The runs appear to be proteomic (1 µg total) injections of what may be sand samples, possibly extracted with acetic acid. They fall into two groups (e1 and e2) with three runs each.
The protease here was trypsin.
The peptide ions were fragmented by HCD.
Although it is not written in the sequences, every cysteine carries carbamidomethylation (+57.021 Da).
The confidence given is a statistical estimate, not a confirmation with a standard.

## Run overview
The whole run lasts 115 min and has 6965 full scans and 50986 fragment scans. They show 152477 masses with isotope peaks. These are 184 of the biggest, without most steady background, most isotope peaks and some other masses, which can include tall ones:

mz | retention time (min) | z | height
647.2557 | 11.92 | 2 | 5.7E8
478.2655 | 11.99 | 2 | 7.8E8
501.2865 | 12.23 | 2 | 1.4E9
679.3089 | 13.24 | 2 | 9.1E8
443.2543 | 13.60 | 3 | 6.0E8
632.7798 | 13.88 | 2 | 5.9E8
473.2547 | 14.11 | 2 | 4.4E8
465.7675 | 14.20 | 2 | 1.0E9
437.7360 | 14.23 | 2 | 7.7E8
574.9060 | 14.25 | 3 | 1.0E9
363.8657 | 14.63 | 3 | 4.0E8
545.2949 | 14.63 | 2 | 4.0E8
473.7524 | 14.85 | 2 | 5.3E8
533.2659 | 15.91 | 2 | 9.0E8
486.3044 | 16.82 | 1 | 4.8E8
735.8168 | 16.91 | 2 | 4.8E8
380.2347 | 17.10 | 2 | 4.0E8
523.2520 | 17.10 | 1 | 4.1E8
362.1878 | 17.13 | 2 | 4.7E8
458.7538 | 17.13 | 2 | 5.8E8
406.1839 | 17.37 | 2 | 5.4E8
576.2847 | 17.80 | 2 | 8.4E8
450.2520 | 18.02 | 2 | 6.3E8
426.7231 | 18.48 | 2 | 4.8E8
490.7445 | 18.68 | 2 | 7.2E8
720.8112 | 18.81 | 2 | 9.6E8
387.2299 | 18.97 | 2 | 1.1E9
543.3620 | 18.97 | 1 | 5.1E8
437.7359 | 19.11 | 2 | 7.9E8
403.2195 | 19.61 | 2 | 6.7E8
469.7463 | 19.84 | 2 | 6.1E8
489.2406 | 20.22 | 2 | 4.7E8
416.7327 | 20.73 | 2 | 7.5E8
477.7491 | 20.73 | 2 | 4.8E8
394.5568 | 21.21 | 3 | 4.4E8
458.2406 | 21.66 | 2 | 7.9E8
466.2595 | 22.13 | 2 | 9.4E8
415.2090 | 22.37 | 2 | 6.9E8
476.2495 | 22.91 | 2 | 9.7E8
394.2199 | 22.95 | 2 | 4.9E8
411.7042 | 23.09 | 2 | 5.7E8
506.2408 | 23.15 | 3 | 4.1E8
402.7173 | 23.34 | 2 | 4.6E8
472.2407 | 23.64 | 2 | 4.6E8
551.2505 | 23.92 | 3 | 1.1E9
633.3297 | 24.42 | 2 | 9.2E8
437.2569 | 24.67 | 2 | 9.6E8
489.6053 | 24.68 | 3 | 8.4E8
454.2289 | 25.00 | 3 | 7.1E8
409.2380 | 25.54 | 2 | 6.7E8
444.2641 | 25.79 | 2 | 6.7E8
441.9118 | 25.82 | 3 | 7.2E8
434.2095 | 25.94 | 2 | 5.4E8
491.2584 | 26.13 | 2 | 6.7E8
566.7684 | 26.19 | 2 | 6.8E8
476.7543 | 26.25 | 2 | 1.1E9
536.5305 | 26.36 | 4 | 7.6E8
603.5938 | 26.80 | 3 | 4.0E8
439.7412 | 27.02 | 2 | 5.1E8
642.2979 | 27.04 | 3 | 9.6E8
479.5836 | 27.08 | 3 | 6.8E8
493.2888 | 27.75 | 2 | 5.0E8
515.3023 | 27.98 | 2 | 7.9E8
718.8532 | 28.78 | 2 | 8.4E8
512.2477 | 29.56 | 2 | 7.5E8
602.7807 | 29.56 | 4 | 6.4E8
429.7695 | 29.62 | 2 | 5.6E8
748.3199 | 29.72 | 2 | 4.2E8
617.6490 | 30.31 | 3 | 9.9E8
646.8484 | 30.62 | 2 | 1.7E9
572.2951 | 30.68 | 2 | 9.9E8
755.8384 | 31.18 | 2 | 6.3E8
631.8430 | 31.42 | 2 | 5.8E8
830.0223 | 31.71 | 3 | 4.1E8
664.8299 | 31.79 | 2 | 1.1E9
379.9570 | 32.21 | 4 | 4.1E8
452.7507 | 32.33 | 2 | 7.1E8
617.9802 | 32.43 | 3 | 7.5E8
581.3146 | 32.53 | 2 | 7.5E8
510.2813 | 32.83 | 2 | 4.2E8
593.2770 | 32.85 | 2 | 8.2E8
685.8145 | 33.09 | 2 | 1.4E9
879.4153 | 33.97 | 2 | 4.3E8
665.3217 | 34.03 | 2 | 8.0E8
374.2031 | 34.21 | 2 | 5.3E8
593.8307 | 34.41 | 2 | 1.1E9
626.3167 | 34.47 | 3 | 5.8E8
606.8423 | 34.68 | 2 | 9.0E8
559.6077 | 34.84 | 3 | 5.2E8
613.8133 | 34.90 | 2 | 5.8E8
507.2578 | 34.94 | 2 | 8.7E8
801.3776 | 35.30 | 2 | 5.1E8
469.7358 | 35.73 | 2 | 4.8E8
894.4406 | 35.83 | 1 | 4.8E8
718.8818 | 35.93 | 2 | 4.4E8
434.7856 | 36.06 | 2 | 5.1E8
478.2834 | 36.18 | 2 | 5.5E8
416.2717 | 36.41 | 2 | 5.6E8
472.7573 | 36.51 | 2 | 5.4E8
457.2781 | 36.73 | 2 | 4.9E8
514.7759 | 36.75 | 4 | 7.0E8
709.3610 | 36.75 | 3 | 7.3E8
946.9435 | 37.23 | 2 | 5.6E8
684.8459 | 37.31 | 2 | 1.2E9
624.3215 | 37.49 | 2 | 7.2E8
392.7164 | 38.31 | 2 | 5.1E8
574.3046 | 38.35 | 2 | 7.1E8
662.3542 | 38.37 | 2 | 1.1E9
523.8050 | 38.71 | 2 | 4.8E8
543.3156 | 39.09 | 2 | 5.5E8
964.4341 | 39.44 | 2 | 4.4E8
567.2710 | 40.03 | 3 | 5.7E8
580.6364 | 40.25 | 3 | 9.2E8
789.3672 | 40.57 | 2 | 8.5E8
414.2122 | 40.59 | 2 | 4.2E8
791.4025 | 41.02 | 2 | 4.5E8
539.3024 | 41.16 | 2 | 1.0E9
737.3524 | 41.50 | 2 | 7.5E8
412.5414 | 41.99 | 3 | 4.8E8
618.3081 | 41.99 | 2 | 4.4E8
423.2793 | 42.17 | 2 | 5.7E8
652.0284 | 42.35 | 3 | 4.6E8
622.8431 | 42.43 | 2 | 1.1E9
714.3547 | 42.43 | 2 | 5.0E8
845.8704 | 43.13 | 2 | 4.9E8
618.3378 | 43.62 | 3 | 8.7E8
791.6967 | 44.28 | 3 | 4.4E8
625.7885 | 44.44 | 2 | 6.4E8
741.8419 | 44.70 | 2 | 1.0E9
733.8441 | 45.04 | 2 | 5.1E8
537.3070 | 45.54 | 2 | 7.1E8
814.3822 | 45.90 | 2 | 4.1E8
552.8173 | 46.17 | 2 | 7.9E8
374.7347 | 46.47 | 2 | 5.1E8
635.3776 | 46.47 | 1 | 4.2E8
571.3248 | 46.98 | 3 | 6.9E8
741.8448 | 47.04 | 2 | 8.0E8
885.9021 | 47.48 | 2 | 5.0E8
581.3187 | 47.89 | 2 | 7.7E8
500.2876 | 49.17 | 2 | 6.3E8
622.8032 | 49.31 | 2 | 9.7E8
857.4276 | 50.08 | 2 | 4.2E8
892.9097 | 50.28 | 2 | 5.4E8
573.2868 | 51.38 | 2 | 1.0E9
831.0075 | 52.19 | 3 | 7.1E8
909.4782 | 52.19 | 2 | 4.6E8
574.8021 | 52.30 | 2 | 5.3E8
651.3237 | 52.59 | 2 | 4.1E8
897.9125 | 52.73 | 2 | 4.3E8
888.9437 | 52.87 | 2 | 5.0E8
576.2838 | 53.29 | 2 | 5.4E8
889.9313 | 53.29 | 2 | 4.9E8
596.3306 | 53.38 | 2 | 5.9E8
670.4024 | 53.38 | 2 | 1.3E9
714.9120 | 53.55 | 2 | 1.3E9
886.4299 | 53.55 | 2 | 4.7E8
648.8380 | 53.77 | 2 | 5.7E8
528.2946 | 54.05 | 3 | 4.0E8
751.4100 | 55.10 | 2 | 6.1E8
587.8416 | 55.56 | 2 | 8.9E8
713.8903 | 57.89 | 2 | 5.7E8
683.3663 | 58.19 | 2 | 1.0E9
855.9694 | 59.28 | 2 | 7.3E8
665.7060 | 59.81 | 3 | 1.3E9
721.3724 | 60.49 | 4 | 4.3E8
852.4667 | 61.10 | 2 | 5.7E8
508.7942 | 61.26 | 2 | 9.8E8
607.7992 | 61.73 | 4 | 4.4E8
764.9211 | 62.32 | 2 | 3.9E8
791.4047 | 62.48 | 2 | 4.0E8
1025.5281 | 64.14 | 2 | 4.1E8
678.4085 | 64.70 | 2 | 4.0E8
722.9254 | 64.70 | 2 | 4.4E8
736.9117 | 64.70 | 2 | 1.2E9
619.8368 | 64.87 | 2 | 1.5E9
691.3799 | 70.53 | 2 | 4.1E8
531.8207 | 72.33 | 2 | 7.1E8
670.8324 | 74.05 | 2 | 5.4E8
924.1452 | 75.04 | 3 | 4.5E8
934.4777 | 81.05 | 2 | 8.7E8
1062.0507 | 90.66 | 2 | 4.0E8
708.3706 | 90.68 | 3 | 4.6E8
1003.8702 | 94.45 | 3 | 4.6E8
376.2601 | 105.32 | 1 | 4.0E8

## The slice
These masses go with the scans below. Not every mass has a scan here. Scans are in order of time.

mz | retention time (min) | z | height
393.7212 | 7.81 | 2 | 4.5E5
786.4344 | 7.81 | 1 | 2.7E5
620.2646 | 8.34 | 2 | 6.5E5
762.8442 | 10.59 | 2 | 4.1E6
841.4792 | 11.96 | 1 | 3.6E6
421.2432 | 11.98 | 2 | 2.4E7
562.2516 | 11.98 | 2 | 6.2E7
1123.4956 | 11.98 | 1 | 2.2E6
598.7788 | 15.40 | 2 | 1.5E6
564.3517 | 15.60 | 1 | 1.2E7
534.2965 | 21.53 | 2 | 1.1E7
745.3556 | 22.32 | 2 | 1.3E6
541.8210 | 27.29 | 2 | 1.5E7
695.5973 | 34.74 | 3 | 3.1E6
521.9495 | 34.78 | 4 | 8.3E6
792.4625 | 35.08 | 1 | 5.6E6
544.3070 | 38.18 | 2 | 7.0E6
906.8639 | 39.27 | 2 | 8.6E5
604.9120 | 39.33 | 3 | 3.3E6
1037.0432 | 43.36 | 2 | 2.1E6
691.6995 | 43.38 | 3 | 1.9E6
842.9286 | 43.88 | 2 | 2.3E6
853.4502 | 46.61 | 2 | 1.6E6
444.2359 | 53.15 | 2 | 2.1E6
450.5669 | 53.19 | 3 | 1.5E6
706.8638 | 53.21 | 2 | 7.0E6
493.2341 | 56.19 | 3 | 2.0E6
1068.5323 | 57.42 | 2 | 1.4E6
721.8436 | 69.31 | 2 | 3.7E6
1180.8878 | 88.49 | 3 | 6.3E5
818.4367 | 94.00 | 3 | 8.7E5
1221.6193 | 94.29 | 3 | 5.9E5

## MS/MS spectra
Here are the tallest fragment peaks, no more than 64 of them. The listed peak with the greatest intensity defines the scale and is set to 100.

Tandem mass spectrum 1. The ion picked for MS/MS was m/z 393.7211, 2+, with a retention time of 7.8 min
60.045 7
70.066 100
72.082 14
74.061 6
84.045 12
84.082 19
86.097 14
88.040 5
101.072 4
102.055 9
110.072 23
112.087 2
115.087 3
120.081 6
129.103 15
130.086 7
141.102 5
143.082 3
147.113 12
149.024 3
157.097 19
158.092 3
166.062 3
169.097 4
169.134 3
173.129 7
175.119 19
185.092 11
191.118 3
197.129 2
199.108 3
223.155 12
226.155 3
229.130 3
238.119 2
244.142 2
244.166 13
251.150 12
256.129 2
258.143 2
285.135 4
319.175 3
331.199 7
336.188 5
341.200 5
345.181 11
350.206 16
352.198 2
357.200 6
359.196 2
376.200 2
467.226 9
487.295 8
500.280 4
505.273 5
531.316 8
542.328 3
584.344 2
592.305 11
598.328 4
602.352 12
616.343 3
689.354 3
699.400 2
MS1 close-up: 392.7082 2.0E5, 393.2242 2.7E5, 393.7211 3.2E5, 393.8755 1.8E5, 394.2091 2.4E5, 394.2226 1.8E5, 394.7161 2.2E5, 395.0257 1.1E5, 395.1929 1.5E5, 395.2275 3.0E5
What each peak is: 60.045: a1, 70.066: imm(P), 72.082: imm(V), 74.061: imm(T), 84.082: imm(K-NH3), 129.103: y1-H2O, 130.086: y1-NH3, 141.102: int PA-CO, 147.113: y1, 157.097: a2, 169.097: int PA, 185.092: b2, 226.155: y2-H2O, 238.119: b3-H2O, 244.166: y2, 256.129: b3, 331.199: y3, 341.200: y7-H2O++, 350.206: y7++, 531.316: y5, 584.344: y6-H2O, 602.352: y6, 699.400: y7
Peptide matches:
1) SPATVSPK, firm, 99%

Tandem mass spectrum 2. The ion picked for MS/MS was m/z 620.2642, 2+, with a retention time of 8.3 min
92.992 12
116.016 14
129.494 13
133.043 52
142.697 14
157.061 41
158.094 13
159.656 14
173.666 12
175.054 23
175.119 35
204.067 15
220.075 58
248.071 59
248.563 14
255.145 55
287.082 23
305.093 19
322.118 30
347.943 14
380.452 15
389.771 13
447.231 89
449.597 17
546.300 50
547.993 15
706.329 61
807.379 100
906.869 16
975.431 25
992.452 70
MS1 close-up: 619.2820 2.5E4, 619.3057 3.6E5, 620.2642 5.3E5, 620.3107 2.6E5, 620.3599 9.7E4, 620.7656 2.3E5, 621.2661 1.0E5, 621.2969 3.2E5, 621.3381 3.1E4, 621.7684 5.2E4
What each peak is: 133.043: a1, 158.094: y1-NH3, 175.119: y1, 220.075: a2, 248.071: b2, 287.082: b3-H2O, 305.093: b3, 447.231: y4, 546.300: y5, 706.329: y6, 807.379: y7, 975.431: y9-NH3, 992.452: y9
Peptide matches:
1) CSGQTCVSANR, firm, 99%

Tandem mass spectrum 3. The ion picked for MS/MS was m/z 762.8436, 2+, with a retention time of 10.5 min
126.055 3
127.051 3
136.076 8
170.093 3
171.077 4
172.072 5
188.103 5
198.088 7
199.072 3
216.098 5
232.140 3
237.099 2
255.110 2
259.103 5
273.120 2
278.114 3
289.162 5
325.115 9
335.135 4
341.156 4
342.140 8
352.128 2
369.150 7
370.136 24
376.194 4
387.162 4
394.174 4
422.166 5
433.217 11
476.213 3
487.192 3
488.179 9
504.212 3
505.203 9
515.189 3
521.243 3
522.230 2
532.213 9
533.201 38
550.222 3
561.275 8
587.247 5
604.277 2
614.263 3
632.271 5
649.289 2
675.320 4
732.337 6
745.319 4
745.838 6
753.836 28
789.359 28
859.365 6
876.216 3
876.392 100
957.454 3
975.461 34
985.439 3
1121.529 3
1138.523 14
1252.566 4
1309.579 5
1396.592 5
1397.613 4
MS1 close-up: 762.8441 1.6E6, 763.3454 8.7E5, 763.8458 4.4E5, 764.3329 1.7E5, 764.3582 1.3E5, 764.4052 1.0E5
What each peak is: 136.076: imm(Y), 172.072: int GN, 188.103: a2, 198.088: b2-H2O, 199.072: b2-NH3, 216.098: b2, 232.140: y2, 255.110: b3-H2O, 259.103: int SGN, 273.120: b3, 278.114: int NY, 289.162: y3, 335.135: int GNY, 369.150: b4-H2O, 370.136: b4-NH3, 376.194: y4, 387.162: b4, 422.166: int SGNY, 433.217: y5, 522.230: a5, 532.213: b5-H2O, 533.201: b5-NH3, 550.222: b5, 561.275: y7, 632.271: b6-NH3, 649.289: b6, 675.320: y8, 732.337: y9, 753.836: precursor-H2O++, 789.359: y10, 859.365: y11-NH3, 876.392: y11, 957.454: y12-H2O, 975.461: y12, 1138.523: y13, 1252.566: y14, 1309.579: y15
Peptide matches:
1) QSGNYVSGGNGAGSGGR, firm, 99%

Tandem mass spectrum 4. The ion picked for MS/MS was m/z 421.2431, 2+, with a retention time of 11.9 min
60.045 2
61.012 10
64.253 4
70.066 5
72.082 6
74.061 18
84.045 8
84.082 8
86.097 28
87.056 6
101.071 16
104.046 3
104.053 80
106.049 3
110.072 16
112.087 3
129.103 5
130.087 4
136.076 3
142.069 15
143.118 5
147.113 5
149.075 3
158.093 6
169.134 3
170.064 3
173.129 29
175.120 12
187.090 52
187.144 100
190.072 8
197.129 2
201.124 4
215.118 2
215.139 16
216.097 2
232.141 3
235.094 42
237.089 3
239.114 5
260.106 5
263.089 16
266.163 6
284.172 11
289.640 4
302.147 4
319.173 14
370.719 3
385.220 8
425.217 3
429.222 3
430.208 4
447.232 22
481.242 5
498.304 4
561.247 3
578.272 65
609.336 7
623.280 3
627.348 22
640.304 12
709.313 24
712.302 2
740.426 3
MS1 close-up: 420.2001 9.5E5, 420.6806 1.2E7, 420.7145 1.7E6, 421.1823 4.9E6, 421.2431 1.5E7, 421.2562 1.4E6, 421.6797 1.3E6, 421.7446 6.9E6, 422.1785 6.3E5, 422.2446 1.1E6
What each peak is: 74.061: a1, 84.045: imm(E-H2O), 84.082: imm(K-NH3), 86.097: imm(L/I), 110.072: imm(H), 129.103: y1-H2O, 130.087: y1-NH3, 147.113: y1, 187.144: a2, 197.129: b2-H2O, 215.139: b2, 266.163: y2-H2O, 284.172: y2, 370.719: y6++, 385.220: y3, 481.242: int EITH, 498.304: y4, 609.336: y5-H2O, 627.348: y5, 740.426: y6
Peptide matches:
1) TLEITHK, good, 95%

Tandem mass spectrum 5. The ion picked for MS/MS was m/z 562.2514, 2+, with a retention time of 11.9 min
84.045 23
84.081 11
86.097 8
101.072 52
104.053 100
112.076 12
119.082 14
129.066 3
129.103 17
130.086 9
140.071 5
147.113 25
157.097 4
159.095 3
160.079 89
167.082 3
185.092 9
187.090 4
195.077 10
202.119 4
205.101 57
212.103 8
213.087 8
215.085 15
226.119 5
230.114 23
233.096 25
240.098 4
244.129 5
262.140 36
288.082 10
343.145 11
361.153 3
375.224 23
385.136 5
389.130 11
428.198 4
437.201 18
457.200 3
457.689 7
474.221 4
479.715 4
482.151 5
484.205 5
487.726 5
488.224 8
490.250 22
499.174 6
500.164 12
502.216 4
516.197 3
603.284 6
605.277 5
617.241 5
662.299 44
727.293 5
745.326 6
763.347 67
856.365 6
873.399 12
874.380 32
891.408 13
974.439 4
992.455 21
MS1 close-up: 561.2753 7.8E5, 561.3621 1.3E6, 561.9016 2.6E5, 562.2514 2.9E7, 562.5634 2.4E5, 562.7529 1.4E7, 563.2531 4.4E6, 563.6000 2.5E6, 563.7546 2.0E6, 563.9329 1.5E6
What each peak is: 84.045: imm(Q-NH3), 84.081: imm(K-NH3), 86.097: imm(L/I), 101.072: imm(Q), 104.053: imm(M), 129.103: y1-H2O, 130.086: y1-NH3, 147.113: y1, 202.119: int TQ-CO, 205.101: a2, 212.103: int TQ-H2O, 215.085: b2-H2O, 230.114: int TQ, 233.096: b2, 244.129: y2-H2O, 262.140: y2, 288.082: int GDD, 343.145: b3-H2O, 361.153: b3, 375.224: y3, 389.130: int TGDD, 437.201: y8-H2O++, 487.726: y9-H2O++, 490.250: y4, 605.277: y5, 662.299: y6, 763.347: y7, 873.399: y8-H2O, 874.380: y8-NH3, 891.408: y8, 974.439: y9-H2O, 992.455: y9
Peptide matches:
1) MTQTGDDLDK, firm, 99%

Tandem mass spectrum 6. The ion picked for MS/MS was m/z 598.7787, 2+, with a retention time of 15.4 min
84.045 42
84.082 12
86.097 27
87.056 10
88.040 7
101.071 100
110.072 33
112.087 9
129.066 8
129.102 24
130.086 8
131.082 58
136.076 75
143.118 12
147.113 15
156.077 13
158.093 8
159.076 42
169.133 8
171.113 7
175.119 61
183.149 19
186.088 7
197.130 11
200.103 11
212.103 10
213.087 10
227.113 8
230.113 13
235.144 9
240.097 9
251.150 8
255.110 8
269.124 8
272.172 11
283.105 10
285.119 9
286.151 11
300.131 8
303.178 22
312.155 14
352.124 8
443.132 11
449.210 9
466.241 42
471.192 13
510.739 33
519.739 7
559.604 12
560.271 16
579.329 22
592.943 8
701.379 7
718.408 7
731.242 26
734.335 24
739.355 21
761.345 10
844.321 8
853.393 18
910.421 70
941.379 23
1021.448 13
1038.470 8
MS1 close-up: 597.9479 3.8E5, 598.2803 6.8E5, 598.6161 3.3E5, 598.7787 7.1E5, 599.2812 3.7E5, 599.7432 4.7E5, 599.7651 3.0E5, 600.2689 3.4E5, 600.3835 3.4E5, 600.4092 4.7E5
What each peak is: 84.045: imm(Q-NH3), 86.097: imm(L/I), 87.056: imm(N), 101.071: imm(Q), 112.087: imm(R-NH3), 131.082: a2, 136.076: imm(Y), 158.093: y1-NH3, 159.076: b2, 175.119: y1, 186.088: int QG, 200.103: int AQ, 269.124: b3-H2O, 286.151: y2-NH3, 300.131: int QGN, 303.178: y2, 449.210: y3-NH3, 466.241: y3, 519.739: y8++, 579.329: y4, 739.355: y5, 853.393: y6, 910.421: y7, 1021.448: y8-NH3, 1038.470: y8
Peptide matches:
1) SAQGNCLYQR, firm, 99%

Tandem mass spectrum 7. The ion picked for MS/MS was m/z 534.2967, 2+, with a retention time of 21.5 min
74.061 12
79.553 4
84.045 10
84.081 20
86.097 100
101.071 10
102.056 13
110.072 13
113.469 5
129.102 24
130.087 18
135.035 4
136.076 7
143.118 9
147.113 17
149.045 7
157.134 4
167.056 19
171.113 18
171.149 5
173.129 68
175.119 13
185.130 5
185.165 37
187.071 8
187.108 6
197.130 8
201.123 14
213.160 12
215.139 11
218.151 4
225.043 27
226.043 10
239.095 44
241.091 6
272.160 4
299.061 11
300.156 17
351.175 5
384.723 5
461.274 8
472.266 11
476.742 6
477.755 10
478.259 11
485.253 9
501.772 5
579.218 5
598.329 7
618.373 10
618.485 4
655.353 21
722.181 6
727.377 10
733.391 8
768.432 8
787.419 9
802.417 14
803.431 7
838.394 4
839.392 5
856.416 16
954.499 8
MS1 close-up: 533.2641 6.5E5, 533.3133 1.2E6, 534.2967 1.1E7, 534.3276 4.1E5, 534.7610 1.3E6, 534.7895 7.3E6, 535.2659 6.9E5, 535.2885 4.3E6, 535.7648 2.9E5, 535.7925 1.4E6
What each peak is: 84.045: imm(E-H2O), 84.081: imm(K-NH3), 86.097: imm(L/I), 102.056: imm(E), 110.072: imm(H), 129.102: y1-H2O, 130.087: y1-NH3, 143.118: a2, 147.113: y1, 171.113: b2, 201.123: y2-NH3, 218.151: y2, 272.160: a3, 300.156: b3, 351.175: int GHGV, 384.723: y8++, 461.274: y5, 477.755: y10++, 478.259: y10++ isotope, 598.329: y6, 655.353: y7, 768.432: y8, 954.499: y10
Peptide matches:
1) IGEIGHGVSAK, firm, 99%

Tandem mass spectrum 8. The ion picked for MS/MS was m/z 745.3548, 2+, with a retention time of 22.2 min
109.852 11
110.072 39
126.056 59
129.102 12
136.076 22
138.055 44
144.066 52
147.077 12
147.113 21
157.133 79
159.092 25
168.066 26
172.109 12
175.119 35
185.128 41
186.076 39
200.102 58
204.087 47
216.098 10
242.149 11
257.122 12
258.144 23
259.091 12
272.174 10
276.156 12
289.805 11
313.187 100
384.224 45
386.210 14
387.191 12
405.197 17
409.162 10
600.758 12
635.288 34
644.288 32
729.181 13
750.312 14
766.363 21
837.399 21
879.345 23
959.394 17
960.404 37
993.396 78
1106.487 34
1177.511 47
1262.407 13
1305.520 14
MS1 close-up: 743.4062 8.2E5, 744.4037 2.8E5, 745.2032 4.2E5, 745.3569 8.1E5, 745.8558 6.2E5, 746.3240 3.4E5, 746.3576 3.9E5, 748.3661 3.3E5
What each peak is: 129.102: y1-H2O, 147.113: y1, 157.133: a2, 172.109: int QA-CO, 185.128: b2, 200.102: int QA, 242.149: int LQ, 258.144: y2-H2O, 259.091: int EE, 276.156: y2, 313.187: b3, 384.224: b4, 387.191: y3-H2O, 405.197: y3, 635.288: y5, 644.288: y11-H2O++, 750.312: y6, 837.399: b8-H2O, 993.396: y8, 1106.487: y9, 1177.511: y10
Peptide matches:
1) ALQAINEDTEEEK, firm, 99%

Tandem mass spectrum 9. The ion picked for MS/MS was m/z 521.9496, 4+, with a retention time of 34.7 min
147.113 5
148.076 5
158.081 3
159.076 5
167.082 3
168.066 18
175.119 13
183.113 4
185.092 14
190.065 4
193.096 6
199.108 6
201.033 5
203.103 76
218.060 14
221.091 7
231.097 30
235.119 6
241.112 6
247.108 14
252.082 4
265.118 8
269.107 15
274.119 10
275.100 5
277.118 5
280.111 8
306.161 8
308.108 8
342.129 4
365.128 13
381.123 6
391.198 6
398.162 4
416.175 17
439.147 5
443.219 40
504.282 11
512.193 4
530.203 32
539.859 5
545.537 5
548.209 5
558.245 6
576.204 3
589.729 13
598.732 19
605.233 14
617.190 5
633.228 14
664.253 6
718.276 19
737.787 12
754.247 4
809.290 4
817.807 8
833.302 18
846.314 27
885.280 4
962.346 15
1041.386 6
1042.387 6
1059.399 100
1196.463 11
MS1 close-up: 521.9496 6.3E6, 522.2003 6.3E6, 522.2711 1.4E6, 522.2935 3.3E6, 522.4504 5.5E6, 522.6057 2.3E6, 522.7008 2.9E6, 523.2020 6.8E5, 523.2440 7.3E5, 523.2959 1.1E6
What each peak is: 175.119: y1, 190.065: int GC-CO, 193.096: int YG-CO, 203.103: a2, 218.060: int GC, 221.091: int YG, 231.097: b2, 235.119: int HP, 241.112: int MH-CO, 269.107: int MH, 280.111: int CF-CO, 306.161: y2, 308.108: int CF, 342.129: int PED, 365.128: int GCF, 381.123: int YGC, 416.175: int FMH, 439.147: int CFM, 443.219: y3, 530.203: y8++, 545.537: y12+++, 558.245: y4, 576.204: int CFMH, 589.729: y9-H2O++, 598.732: y9++, 617.190: int PEDCD, 664.253: y10++, 718.276: y5, 737.787: y11++, 754.247: int PEDCDH, 809.290: y12-NH3++, 817.807: y12++, 833.302: y6, 846.314: y13++, 962.346: y7, 1041.386: y8-H2O, 1042.387: y8-H2O isotope, 1059.399: y8, 1196.463: y9
Peptide matches:
1) TEYGCFMHPEDCDHMR, firm, 99%

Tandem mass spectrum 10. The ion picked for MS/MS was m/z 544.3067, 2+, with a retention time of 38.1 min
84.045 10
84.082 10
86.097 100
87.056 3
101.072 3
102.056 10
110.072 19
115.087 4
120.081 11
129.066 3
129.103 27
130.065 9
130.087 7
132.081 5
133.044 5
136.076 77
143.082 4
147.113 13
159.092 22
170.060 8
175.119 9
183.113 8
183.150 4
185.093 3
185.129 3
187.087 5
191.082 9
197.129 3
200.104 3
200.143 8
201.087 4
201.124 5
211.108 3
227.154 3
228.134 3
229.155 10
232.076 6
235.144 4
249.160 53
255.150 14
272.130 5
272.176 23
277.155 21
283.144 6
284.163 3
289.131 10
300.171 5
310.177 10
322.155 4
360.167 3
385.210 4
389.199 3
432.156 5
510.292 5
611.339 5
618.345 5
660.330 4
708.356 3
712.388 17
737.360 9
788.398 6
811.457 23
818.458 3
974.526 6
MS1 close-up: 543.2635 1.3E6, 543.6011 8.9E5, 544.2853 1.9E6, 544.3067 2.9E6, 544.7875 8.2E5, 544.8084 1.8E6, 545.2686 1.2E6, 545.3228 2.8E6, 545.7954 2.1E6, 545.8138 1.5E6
What each peak is: 84.082: imm(K-NH3), 86.097: imm(L/I), 129.103: y1-H2O, 130.087: y1-NH3, 136.076: imm(Y), 147.113: y1, 183.113: int VT-H2O, 201.124: int VT, 249.160: a2, 277.155: b2, 310.177: y2, 510.292: y4, 611.339: y5, 712.388: y6, 811.457: y7, 974.526: y8
Peptide matches:
1) LYVTTSLYK, firm, 99%

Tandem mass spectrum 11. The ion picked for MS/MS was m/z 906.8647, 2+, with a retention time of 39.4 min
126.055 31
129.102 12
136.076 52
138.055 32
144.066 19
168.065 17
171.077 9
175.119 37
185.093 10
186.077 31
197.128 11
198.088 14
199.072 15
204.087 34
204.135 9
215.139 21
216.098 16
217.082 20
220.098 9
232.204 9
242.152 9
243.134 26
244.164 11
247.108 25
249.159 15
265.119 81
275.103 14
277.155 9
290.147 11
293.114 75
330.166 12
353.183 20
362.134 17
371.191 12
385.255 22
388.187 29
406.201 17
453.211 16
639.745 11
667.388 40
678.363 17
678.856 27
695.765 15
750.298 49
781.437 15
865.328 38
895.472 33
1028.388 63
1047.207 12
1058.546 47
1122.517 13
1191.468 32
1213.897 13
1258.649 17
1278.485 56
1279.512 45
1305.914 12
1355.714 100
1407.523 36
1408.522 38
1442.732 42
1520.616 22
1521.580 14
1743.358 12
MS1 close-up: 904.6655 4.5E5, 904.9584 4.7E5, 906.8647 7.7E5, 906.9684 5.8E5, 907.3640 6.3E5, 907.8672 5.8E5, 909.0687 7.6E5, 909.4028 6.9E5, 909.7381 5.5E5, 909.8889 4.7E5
What each peak is: 136.076: imm(Y), 175.119: y1, 265.119: a2, 275.103: b2-H2O, 290.147: y2, 293.114: b2, 330.166: int LES, 388.187: b3-H2O, 406.201: b3, 453.211: y3, 639.745: y9++, 695.765: y10-NH3++, 750.298: y5, 865.328: y6, 1028.388: y7, 1191.468: y8, 1278.485: y9, 1407.523: y10, 1408.522: y10 isotope, 1520.616: y11
Peptide matches:
1) EYLESYYDCHYDR, firm, 99%

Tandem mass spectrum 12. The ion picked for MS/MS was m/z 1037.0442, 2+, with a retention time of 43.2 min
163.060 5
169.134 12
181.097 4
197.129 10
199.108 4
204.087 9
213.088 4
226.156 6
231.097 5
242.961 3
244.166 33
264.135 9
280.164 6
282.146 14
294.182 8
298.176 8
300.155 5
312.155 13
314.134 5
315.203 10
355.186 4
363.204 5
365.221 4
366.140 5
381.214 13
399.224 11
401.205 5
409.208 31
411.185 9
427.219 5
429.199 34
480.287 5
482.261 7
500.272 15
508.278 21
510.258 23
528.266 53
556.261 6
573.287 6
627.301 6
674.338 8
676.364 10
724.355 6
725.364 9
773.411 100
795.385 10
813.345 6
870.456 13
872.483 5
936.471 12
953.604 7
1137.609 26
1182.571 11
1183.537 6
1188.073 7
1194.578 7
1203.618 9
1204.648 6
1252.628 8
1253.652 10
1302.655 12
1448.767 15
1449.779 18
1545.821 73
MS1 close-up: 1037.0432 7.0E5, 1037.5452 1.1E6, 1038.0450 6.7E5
What each peak is: 169.134: a2, 181.097: int PT-H2O, 197.129: b2, 199.108: int PT, 213.088: int TE-H2O, 226.156: y2-H2O, 231.097: int TE, 244.166: y2, 280.164: b3-H2O, 282.146: int PTT-H2O, 294.182: int PPV, 298.176: b3, 300.155: int PTT, 312.155: int PVD, 315.203: y3, 365.221: int VPAP, 381.214: b4-H2O, 399.224: b4, 409.208: int PPVD, 427.219: y4-NH3, 429.199: int PTTE, 500.272: a5, 508.278: int PPVDV, 510.258: b5-H2O, 528.266: b5, 556.261: y5-NH3, 573.287: y5, 627.301: int PVTEEA, 674.338: y6, 676.364: y13++, 773.411: y7, 870.456: y8, 936.471: b9, 1137.609: y11, 1203.618: b12, 1252.628: y12, 1448.767: y14, 1449.779: y14 isotope, 1545.821: y15
Peptide matches:
1) VPTTEPPVDVPAPVTEEAPK, firm, 99%

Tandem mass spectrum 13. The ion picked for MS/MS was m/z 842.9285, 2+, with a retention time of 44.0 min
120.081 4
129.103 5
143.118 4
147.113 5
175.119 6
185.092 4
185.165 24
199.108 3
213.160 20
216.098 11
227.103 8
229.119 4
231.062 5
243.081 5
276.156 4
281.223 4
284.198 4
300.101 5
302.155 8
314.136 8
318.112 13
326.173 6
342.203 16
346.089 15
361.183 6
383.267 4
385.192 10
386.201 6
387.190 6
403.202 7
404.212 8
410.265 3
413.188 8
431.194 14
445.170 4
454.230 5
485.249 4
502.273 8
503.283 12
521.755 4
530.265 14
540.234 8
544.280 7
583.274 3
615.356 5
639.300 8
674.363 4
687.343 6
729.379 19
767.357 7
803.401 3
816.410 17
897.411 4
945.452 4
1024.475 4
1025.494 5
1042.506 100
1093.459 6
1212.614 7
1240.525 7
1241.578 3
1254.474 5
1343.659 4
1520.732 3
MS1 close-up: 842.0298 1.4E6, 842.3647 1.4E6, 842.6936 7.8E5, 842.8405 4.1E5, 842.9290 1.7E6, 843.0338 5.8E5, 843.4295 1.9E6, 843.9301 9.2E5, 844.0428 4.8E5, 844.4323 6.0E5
What each peak is: 129.103: y1-H2O, 147.113: y1, 185.092: int SP, 185.165: a2, 199.108: int PE-CO, 213.160: b2, 227.103: int PE, 229.119: int VE, 276.156: y2, 300.101: int EMG-H2O, 302.155: int MGI, 314.136: int PES, 318.112: int EMG, 326.173: int PEV, 342.203: b3, 386.201: y3-H2O, 387.190: y3-NH3, 404.212: y3, 431.194: int EMGI, 454.230: int PEVQ, 502.273: a5, 503.283: y4, 521.755: y9++, 530.265: b5, 540.234: int PESPE, 583.274: int PEVQE, 639.300: int PESPEV, 729.379: y6, 816.410: y7, 945.452: y8, 1042.506: y9, 1212.614: y11, 1343.659: y12, 1520.732: b14-H2O
Peptide matches:
1) LVEMGIPESPEVQEK, firm, 99%

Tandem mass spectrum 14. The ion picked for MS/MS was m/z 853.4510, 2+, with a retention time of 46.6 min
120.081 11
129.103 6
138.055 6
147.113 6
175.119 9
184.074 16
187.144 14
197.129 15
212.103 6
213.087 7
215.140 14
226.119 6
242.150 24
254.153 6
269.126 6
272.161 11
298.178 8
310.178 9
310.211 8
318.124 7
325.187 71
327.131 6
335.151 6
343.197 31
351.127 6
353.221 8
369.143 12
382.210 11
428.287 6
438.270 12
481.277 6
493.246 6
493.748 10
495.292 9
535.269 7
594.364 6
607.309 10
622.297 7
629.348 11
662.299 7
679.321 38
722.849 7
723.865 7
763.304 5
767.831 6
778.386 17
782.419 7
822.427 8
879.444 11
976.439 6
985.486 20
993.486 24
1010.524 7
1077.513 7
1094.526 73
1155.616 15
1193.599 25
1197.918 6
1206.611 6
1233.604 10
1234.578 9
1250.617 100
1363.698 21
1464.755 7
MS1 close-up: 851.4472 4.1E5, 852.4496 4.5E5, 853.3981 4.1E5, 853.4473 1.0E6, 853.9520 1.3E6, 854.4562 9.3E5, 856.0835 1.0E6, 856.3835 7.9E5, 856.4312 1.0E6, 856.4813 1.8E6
What each peak is: 175.119: y1, 187.144: int LT-CO, 197.129: int LT-H2O, 215.140: int LT, 242.150: b3, 254.153: int TIG-H2O, 272.161: int TIG, 318.124: y2-NH3, 325.187: b4-H2O, 335.151: y2, 343.197: b4, 438.270: b5-H2O, 495.292: b6-H2O, 535.269: y4, 594.364: b7-H2O, 622.297: y5, 662.299: y6-NH3, 679.321: y6, 723.865: y14-H2O++, 778.386: y7, 879.444: y8, 976.439: y9-NH3, 993.486: y9, 1077.513: y10-NH3, 1094.526: y10, 1193.599: y11, 1233.604: y12-NH3, 1250.617: y12, 1363.698: y13, 1464.755: y14
Peptide matches:
1) GALTIGVTNTVGSSICR, firm, 99%

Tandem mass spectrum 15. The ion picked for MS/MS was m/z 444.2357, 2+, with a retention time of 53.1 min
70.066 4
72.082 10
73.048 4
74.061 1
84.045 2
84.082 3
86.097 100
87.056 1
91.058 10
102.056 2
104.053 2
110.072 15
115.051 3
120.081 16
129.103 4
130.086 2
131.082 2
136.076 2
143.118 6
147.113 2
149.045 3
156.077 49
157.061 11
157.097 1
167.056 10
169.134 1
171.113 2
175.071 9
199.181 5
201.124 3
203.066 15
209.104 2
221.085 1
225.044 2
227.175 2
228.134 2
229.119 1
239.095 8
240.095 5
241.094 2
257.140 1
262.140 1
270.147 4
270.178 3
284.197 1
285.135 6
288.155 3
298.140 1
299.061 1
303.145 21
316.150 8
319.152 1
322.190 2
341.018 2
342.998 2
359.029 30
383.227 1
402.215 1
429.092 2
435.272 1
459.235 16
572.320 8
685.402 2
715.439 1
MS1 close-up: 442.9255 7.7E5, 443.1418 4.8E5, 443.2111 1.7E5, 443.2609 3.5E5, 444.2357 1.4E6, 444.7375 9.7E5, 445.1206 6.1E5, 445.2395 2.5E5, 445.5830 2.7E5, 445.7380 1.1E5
What each peak is: 72.082: imm(V), 86.097: imm(L/I), 110.072: imm(H), 120.081: imm(F), 129.103: int GV-CO, 143.118: int LG-CO, 156.077: y1, 157.097: int GV, 171.113: int LG, 175.071: a2, 199.181: int LL-CO, 201.124: int DL-CO, 203.066: b2, 227.175: int LL, 229.119: int DL, 284.197: int LLG, 285.135: y2-H2O, 288.155: a3, 298.140: b3-H2O, 303.145: y2, 316.150: b3, 402.215: y3, 459.235: y4, 572.320: y5, 685.402: y6
Peptide matches:
1) SDLLGVFH, firm, 99%

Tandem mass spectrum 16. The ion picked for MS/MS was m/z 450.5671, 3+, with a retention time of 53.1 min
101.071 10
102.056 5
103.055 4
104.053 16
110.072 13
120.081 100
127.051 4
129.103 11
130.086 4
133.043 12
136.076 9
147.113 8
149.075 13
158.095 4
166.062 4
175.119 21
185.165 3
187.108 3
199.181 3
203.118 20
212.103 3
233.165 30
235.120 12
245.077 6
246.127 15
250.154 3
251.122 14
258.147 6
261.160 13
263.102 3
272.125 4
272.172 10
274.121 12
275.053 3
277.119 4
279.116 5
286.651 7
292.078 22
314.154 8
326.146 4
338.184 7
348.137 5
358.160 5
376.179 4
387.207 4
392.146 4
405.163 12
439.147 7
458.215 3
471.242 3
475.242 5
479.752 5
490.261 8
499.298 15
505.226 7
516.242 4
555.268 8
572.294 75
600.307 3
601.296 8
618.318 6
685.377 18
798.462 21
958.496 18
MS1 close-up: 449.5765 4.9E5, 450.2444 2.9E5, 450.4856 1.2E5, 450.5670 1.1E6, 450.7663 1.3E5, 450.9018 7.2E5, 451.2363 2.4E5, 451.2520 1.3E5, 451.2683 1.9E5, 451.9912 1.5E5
What each peak is: 104.053: imm(M), 110.072: imm(H), 120.081: imm(F), 133.043: imm(C(cam)), 136.076: imm(Y), 158.095: y1-NH3, 175.119: y1, 233.165: a2, 235.120: int PH, 246.127: int CL-CO, 251.122: int FM-CO, 261.160: b2, 274.121: int CL, 279.116: int FM, 286.651: y4++, 292.078: int MC, 338.184: y2, 387.207: int CLL, 405.163: int MCL, 439.147: int FMC, 458.215: y3-NH3, 471.242: y7-NH3++, 475.242: y3, 479.752: y7++, 555.268: y4-NH3, 572.294: y4, 685.377: y5, 798.462: y6, 958.496: y7
Peptide matches:
1) IFMCLLPHYR, firm, 99%

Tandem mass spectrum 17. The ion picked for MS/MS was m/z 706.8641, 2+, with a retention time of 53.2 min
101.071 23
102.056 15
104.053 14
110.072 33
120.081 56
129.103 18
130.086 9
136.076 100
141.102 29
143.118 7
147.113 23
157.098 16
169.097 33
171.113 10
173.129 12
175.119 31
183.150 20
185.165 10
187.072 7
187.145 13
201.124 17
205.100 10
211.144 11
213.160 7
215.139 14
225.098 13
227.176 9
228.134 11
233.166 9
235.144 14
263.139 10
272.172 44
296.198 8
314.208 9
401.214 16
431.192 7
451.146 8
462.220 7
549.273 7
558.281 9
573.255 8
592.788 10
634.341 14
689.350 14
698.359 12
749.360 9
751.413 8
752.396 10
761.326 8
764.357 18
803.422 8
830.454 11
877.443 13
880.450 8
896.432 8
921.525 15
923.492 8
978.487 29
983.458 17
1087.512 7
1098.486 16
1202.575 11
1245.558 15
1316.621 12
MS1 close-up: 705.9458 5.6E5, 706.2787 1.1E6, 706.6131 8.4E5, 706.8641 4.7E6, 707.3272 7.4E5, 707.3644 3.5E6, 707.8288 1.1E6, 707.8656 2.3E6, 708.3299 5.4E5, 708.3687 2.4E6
What each peak is: 102.056: imm(E), 110.072: imm(H), 120.081: imm(F), 175.119: y1, 183.150: a2, 211.144: b2, 272.172: y2, 401.214: y3, 549.273: y9-H2O++, 558.281: y9++, 592.788: y10-H2O++, 698.359: precursor-NH3++, 764.357: y6, 877.443: y7, 978.487: y8, 1202.575: y10
Peptide matches:
1) PLSHTITFDEPR, firm, 99%

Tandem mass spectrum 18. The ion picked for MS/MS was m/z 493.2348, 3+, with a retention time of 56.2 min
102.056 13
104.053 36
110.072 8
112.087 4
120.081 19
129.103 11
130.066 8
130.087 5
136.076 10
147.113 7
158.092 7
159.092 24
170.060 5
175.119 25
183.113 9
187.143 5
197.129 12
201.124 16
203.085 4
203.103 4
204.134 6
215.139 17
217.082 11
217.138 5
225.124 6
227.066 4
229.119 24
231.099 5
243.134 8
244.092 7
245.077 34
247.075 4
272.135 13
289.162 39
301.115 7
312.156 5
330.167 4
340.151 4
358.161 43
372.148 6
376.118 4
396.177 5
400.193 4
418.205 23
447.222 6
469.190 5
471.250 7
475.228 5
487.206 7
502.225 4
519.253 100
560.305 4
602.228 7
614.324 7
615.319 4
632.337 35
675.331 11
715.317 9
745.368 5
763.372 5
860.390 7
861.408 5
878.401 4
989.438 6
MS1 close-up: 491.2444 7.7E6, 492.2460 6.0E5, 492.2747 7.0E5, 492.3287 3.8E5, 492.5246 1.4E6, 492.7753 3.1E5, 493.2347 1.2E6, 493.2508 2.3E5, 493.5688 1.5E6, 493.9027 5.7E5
What each peak is: 102.056: imm(E), 104.053: imm(M), 112.087: imm(R-NH3), 158.092: y1-NH3, 175.119: y1, 187.143: int LT-CO, 197.129: int LT-H2O, 201.124: a2, 203.103: int TE-CO, 215.139: int LT, 217.082: int DE-CO, 225.124: int EL-H2O, 227.066: int DE-H2O, 229.119: b2, 231.099: int TE, 243.134: int EL, 244.092: int EN, 245.077: int DE, 247.075: int DM, 272.135: y2-NH3, 289.162: y2, 330.167: a3, 340.151: b3-H2O, 358.161: b3, 376.118: int EDM, 400.193: y3-H2O, 418.205: y3, 471.250: b4, 487.206: int DELE, 502.225: y4-NH3, 519.253: y4, 614.324: y5-H2O, 632.337: y5, 715.317: b6, 745.368: y6-H2O, 763.372: y6, 860.390: y7-H2O, 878.401: y7, 989.438: y8-H2O
Peptide matches:
1) IDELEDMLTENR, firm, 99%

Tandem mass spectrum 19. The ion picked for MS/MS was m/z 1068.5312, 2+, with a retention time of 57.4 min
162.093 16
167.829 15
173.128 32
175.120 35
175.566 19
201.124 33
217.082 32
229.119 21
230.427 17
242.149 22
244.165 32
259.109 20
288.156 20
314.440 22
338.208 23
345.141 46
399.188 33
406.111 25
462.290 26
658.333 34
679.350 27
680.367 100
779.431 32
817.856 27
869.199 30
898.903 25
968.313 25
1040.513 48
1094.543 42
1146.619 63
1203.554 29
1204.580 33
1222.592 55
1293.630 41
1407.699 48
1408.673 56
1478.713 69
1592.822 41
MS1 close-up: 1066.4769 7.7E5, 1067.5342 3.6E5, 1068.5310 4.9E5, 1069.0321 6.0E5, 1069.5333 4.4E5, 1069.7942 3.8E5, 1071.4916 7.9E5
What each peak is: 173.128: a2, 201.124: b2, 217.082: int SE, 229.119: int EV, 242.149: int QL, 288.156: b3, 345.141: int SEQ, 399.188: b4-H2O, 462.290: y4, 658.333: b6, 680.367: y6, 779.431: y7, 1094.543: y10, 1204.580: y11-H2O, 1222.592: y11, 1293.630: y12, 1407.699: y13, 1478.713: y14
Peptide matches:
1) SLSEQLANAQDAEVSMTTLK, firm, 99%

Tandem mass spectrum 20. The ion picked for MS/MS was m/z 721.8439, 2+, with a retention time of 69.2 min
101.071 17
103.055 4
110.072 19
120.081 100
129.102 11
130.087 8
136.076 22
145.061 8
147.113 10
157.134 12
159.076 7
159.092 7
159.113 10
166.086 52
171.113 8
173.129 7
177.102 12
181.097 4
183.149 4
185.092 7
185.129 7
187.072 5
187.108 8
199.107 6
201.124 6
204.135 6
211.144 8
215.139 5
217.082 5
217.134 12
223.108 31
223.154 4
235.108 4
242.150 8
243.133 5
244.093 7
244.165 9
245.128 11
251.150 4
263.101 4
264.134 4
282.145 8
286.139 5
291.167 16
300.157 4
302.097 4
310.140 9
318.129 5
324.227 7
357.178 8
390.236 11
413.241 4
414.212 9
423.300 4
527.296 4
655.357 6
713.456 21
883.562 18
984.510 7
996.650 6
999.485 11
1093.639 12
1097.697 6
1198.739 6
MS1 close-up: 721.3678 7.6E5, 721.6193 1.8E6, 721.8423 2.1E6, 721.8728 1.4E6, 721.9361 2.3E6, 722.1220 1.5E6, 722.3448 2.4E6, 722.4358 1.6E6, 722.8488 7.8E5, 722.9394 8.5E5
What each peak is: 101.071: imm(Q), 120.081: imm(F), 157.134: a2, 166.086: y1, 185.129: b2, 223.108: y2, 286.139: int DGL, 310.140: y3, 318.129: int TTD, 357.178: int LQD
Peptide matches:
1) ALQDGLTTDFASGF, tentative, 50%

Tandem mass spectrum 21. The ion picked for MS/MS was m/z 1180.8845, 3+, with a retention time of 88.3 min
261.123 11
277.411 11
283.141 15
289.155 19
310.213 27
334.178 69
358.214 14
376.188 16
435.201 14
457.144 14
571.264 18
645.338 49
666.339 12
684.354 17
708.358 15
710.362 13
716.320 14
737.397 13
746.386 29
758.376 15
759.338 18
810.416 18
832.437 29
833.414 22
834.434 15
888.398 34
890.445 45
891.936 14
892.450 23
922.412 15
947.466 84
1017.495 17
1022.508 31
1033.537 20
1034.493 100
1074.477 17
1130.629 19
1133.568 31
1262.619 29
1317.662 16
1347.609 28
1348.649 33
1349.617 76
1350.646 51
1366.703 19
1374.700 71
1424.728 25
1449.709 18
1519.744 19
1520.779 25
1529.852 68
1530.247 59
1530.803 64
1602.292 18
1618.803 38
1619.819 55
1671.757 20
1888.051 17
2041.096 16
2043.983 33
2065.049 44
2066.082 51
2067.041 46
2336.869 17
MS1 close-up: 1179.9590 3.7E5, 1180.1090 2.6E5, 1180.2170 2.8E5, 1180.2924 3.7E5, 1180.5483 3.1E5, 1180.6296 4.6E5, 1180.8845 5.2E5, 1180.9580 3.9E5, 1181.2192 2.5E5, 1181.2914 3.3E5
What each peak is: 435.201: y3, 645.338: y5, 746.386: y6, 759.338: b8, 833.414: y7, 888.398: b9, 890.445: y8, 947.466: y9, 1034.493: y10, 1074.477: b10, 1133.568: y11, 1262.619: y12, 1349.617: y13, 1519.744: y15, 1671.757: b16-H2O
Peptide matches:
1) AGESVSEVEWVNLSDSAQMAVSEVSGGSTPLMER via the M+2 peak, fair, 75%
2) AGESVSEVEWVN[Deamidated]LSDSAQMAVSEVSGGSTPLMER via the M+1 peak, speculative, 10%

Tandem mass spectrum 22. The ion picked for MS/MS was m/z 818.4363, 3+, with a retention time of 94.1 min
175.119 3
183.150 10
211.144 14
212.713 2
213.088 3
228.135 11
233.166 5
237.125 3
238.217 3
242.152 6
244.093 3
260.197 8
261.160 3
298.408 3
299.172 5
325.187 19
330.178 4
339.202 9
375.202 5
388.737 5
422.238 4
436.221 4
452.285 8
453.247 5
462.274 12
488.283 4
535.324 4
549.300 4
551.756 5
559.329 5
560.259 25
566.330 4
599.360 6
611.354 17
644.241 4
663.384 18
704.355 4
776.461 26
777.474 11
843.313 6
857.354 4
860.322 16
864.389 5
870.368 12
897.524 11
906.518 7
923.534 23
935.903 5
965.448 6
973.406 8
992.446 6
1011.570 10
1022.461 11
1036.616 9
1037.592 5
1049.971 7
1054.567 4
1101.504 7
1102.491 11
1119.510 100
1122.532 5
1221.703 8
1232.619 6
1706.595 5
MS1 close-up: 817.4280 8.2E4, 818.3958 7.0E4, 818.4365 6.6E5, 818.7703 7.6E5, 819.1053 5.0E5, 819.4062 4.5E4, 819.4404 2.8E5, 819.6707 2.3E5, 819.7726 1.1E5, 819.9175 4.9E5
What each peak is: 183.150: a2, 211.144: b2, 228.135: int IN, 233.166: int LF-CO, 242.152: int LQ, 260.197: y2, 261.160: int LF, 299.172: int INA, 325.187: b3, 339.202: int PLQ, 375.202: int FIN, 422.238: b4, 452.285: int PLQL, 453.247: int NPLQ, 488.283: int LFIN, 535.324: b5, 560.259: y10++, 599.360: int PLQLF, 663.384: b6, 704.355: y6, 776.461: b7, 864.389: y7, 906.518: b8-NH3, 923.534: b8, 965.448: y8, 1022.461: y9, 1036.616: b9, 1101.504: y10-H2O, 1102.491: y10-NH3, 1119.510: y10, 1221.703: b11
Peptide matches:
1) PINPLQLFINALPGTCNNTDLK, firm, 99%

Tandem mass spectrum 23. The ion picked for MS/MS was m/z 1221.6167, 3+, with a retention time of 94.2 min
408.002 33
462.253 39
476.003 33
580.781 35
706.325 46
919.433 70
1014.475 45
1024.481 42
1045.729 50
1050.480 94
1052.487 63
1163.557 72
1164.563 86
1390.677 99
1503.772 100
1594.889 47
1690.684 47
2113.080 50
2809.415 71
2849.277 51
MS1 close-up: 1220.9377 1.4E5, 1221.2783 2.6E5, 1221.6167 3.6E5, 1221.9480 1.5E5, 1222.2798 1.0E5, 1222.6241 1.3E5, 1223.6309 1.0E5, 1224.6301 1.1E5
What each peak is: 462.253: y4, 706.325: y6, 919.433: y8, 1014.475: b18-NH3++, 1050.480: y9, 1163.557: y10, 1164.563: y10 isotope, 1390.677: y12, 1503.772: y13
Peptide matches:
1) QNIFFAHQTIQNACATQALINLLMNVEDTDVK via the M+2 peak, tentative, 55%

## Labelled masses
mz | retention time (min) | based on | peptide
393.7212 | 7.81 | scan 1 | SPATVSPK
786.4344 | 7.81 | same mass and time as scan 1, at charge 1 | SPATVSPK
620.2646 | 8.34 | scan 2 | CSGQTCVSANR
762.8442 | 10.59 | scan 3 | QSGNYVSGGNGAGSGGR
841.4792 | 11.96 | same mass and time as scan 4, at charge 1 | TLEITHK
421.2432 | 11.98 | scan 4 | TLEITHK
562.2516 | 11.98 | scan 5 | MTQTGDDLDK
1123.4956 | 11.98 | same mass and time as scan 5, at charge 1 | MTQTGDDLDK
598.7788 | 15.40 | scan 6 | SAQGNCLYQR
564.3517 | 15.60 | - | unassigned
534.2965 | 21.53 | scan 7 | IGEIGHGVSAK
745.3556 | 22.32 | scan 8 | ALQAINEDTEEEK
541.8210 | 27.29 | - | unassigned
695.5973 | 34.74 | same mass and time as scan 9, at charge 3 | TEYGCFMHPEDCDHMR
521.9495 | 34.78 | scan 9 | TEYGCFMHPEDCDHMR
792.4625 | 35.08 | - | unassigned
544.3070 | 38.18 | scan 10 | LYVTTSLYK
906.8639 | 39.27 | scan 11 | EYLESYYDCHYDR
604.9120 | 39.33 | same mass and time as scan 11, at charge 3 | EYLESYYDCHYDR
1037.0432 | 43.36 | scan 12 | VPTTEPPVDVPAPVTEEAPK
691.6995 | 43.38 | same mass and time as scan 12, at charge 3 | VPTTEPPVDVPAPVTEEAPK
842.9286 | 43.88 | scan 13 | LVEMGIPESPEVQEK
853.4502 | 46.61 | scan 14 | GALTIGVTNTVGSSICR
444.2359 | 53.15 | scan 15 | SDLLGVFH
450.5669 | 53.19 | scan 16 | IFMCLLPHYR
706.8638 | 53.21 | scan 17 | PLSHTITFDEPR
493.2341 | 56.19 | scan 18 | IDELEDMLTENR
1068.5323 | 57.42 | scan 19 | SLSEQLANAQDAEVSMTTLK
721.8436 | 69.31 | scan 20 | ALQDGLTTDFASGF (only a guess)
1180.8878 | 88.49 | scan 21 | AGESVSEVEWVNLSDSAQMAVSEVSGGSTPLMER via the M+2 peak (uncertain)
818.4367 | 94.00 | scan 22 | PINPLQLFINALPGTCNNTDLK
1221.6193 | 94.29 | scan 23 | QNIFFAHQTIQNACATQALINLLMNVEDTDVK via the M+2 peak (uncertain)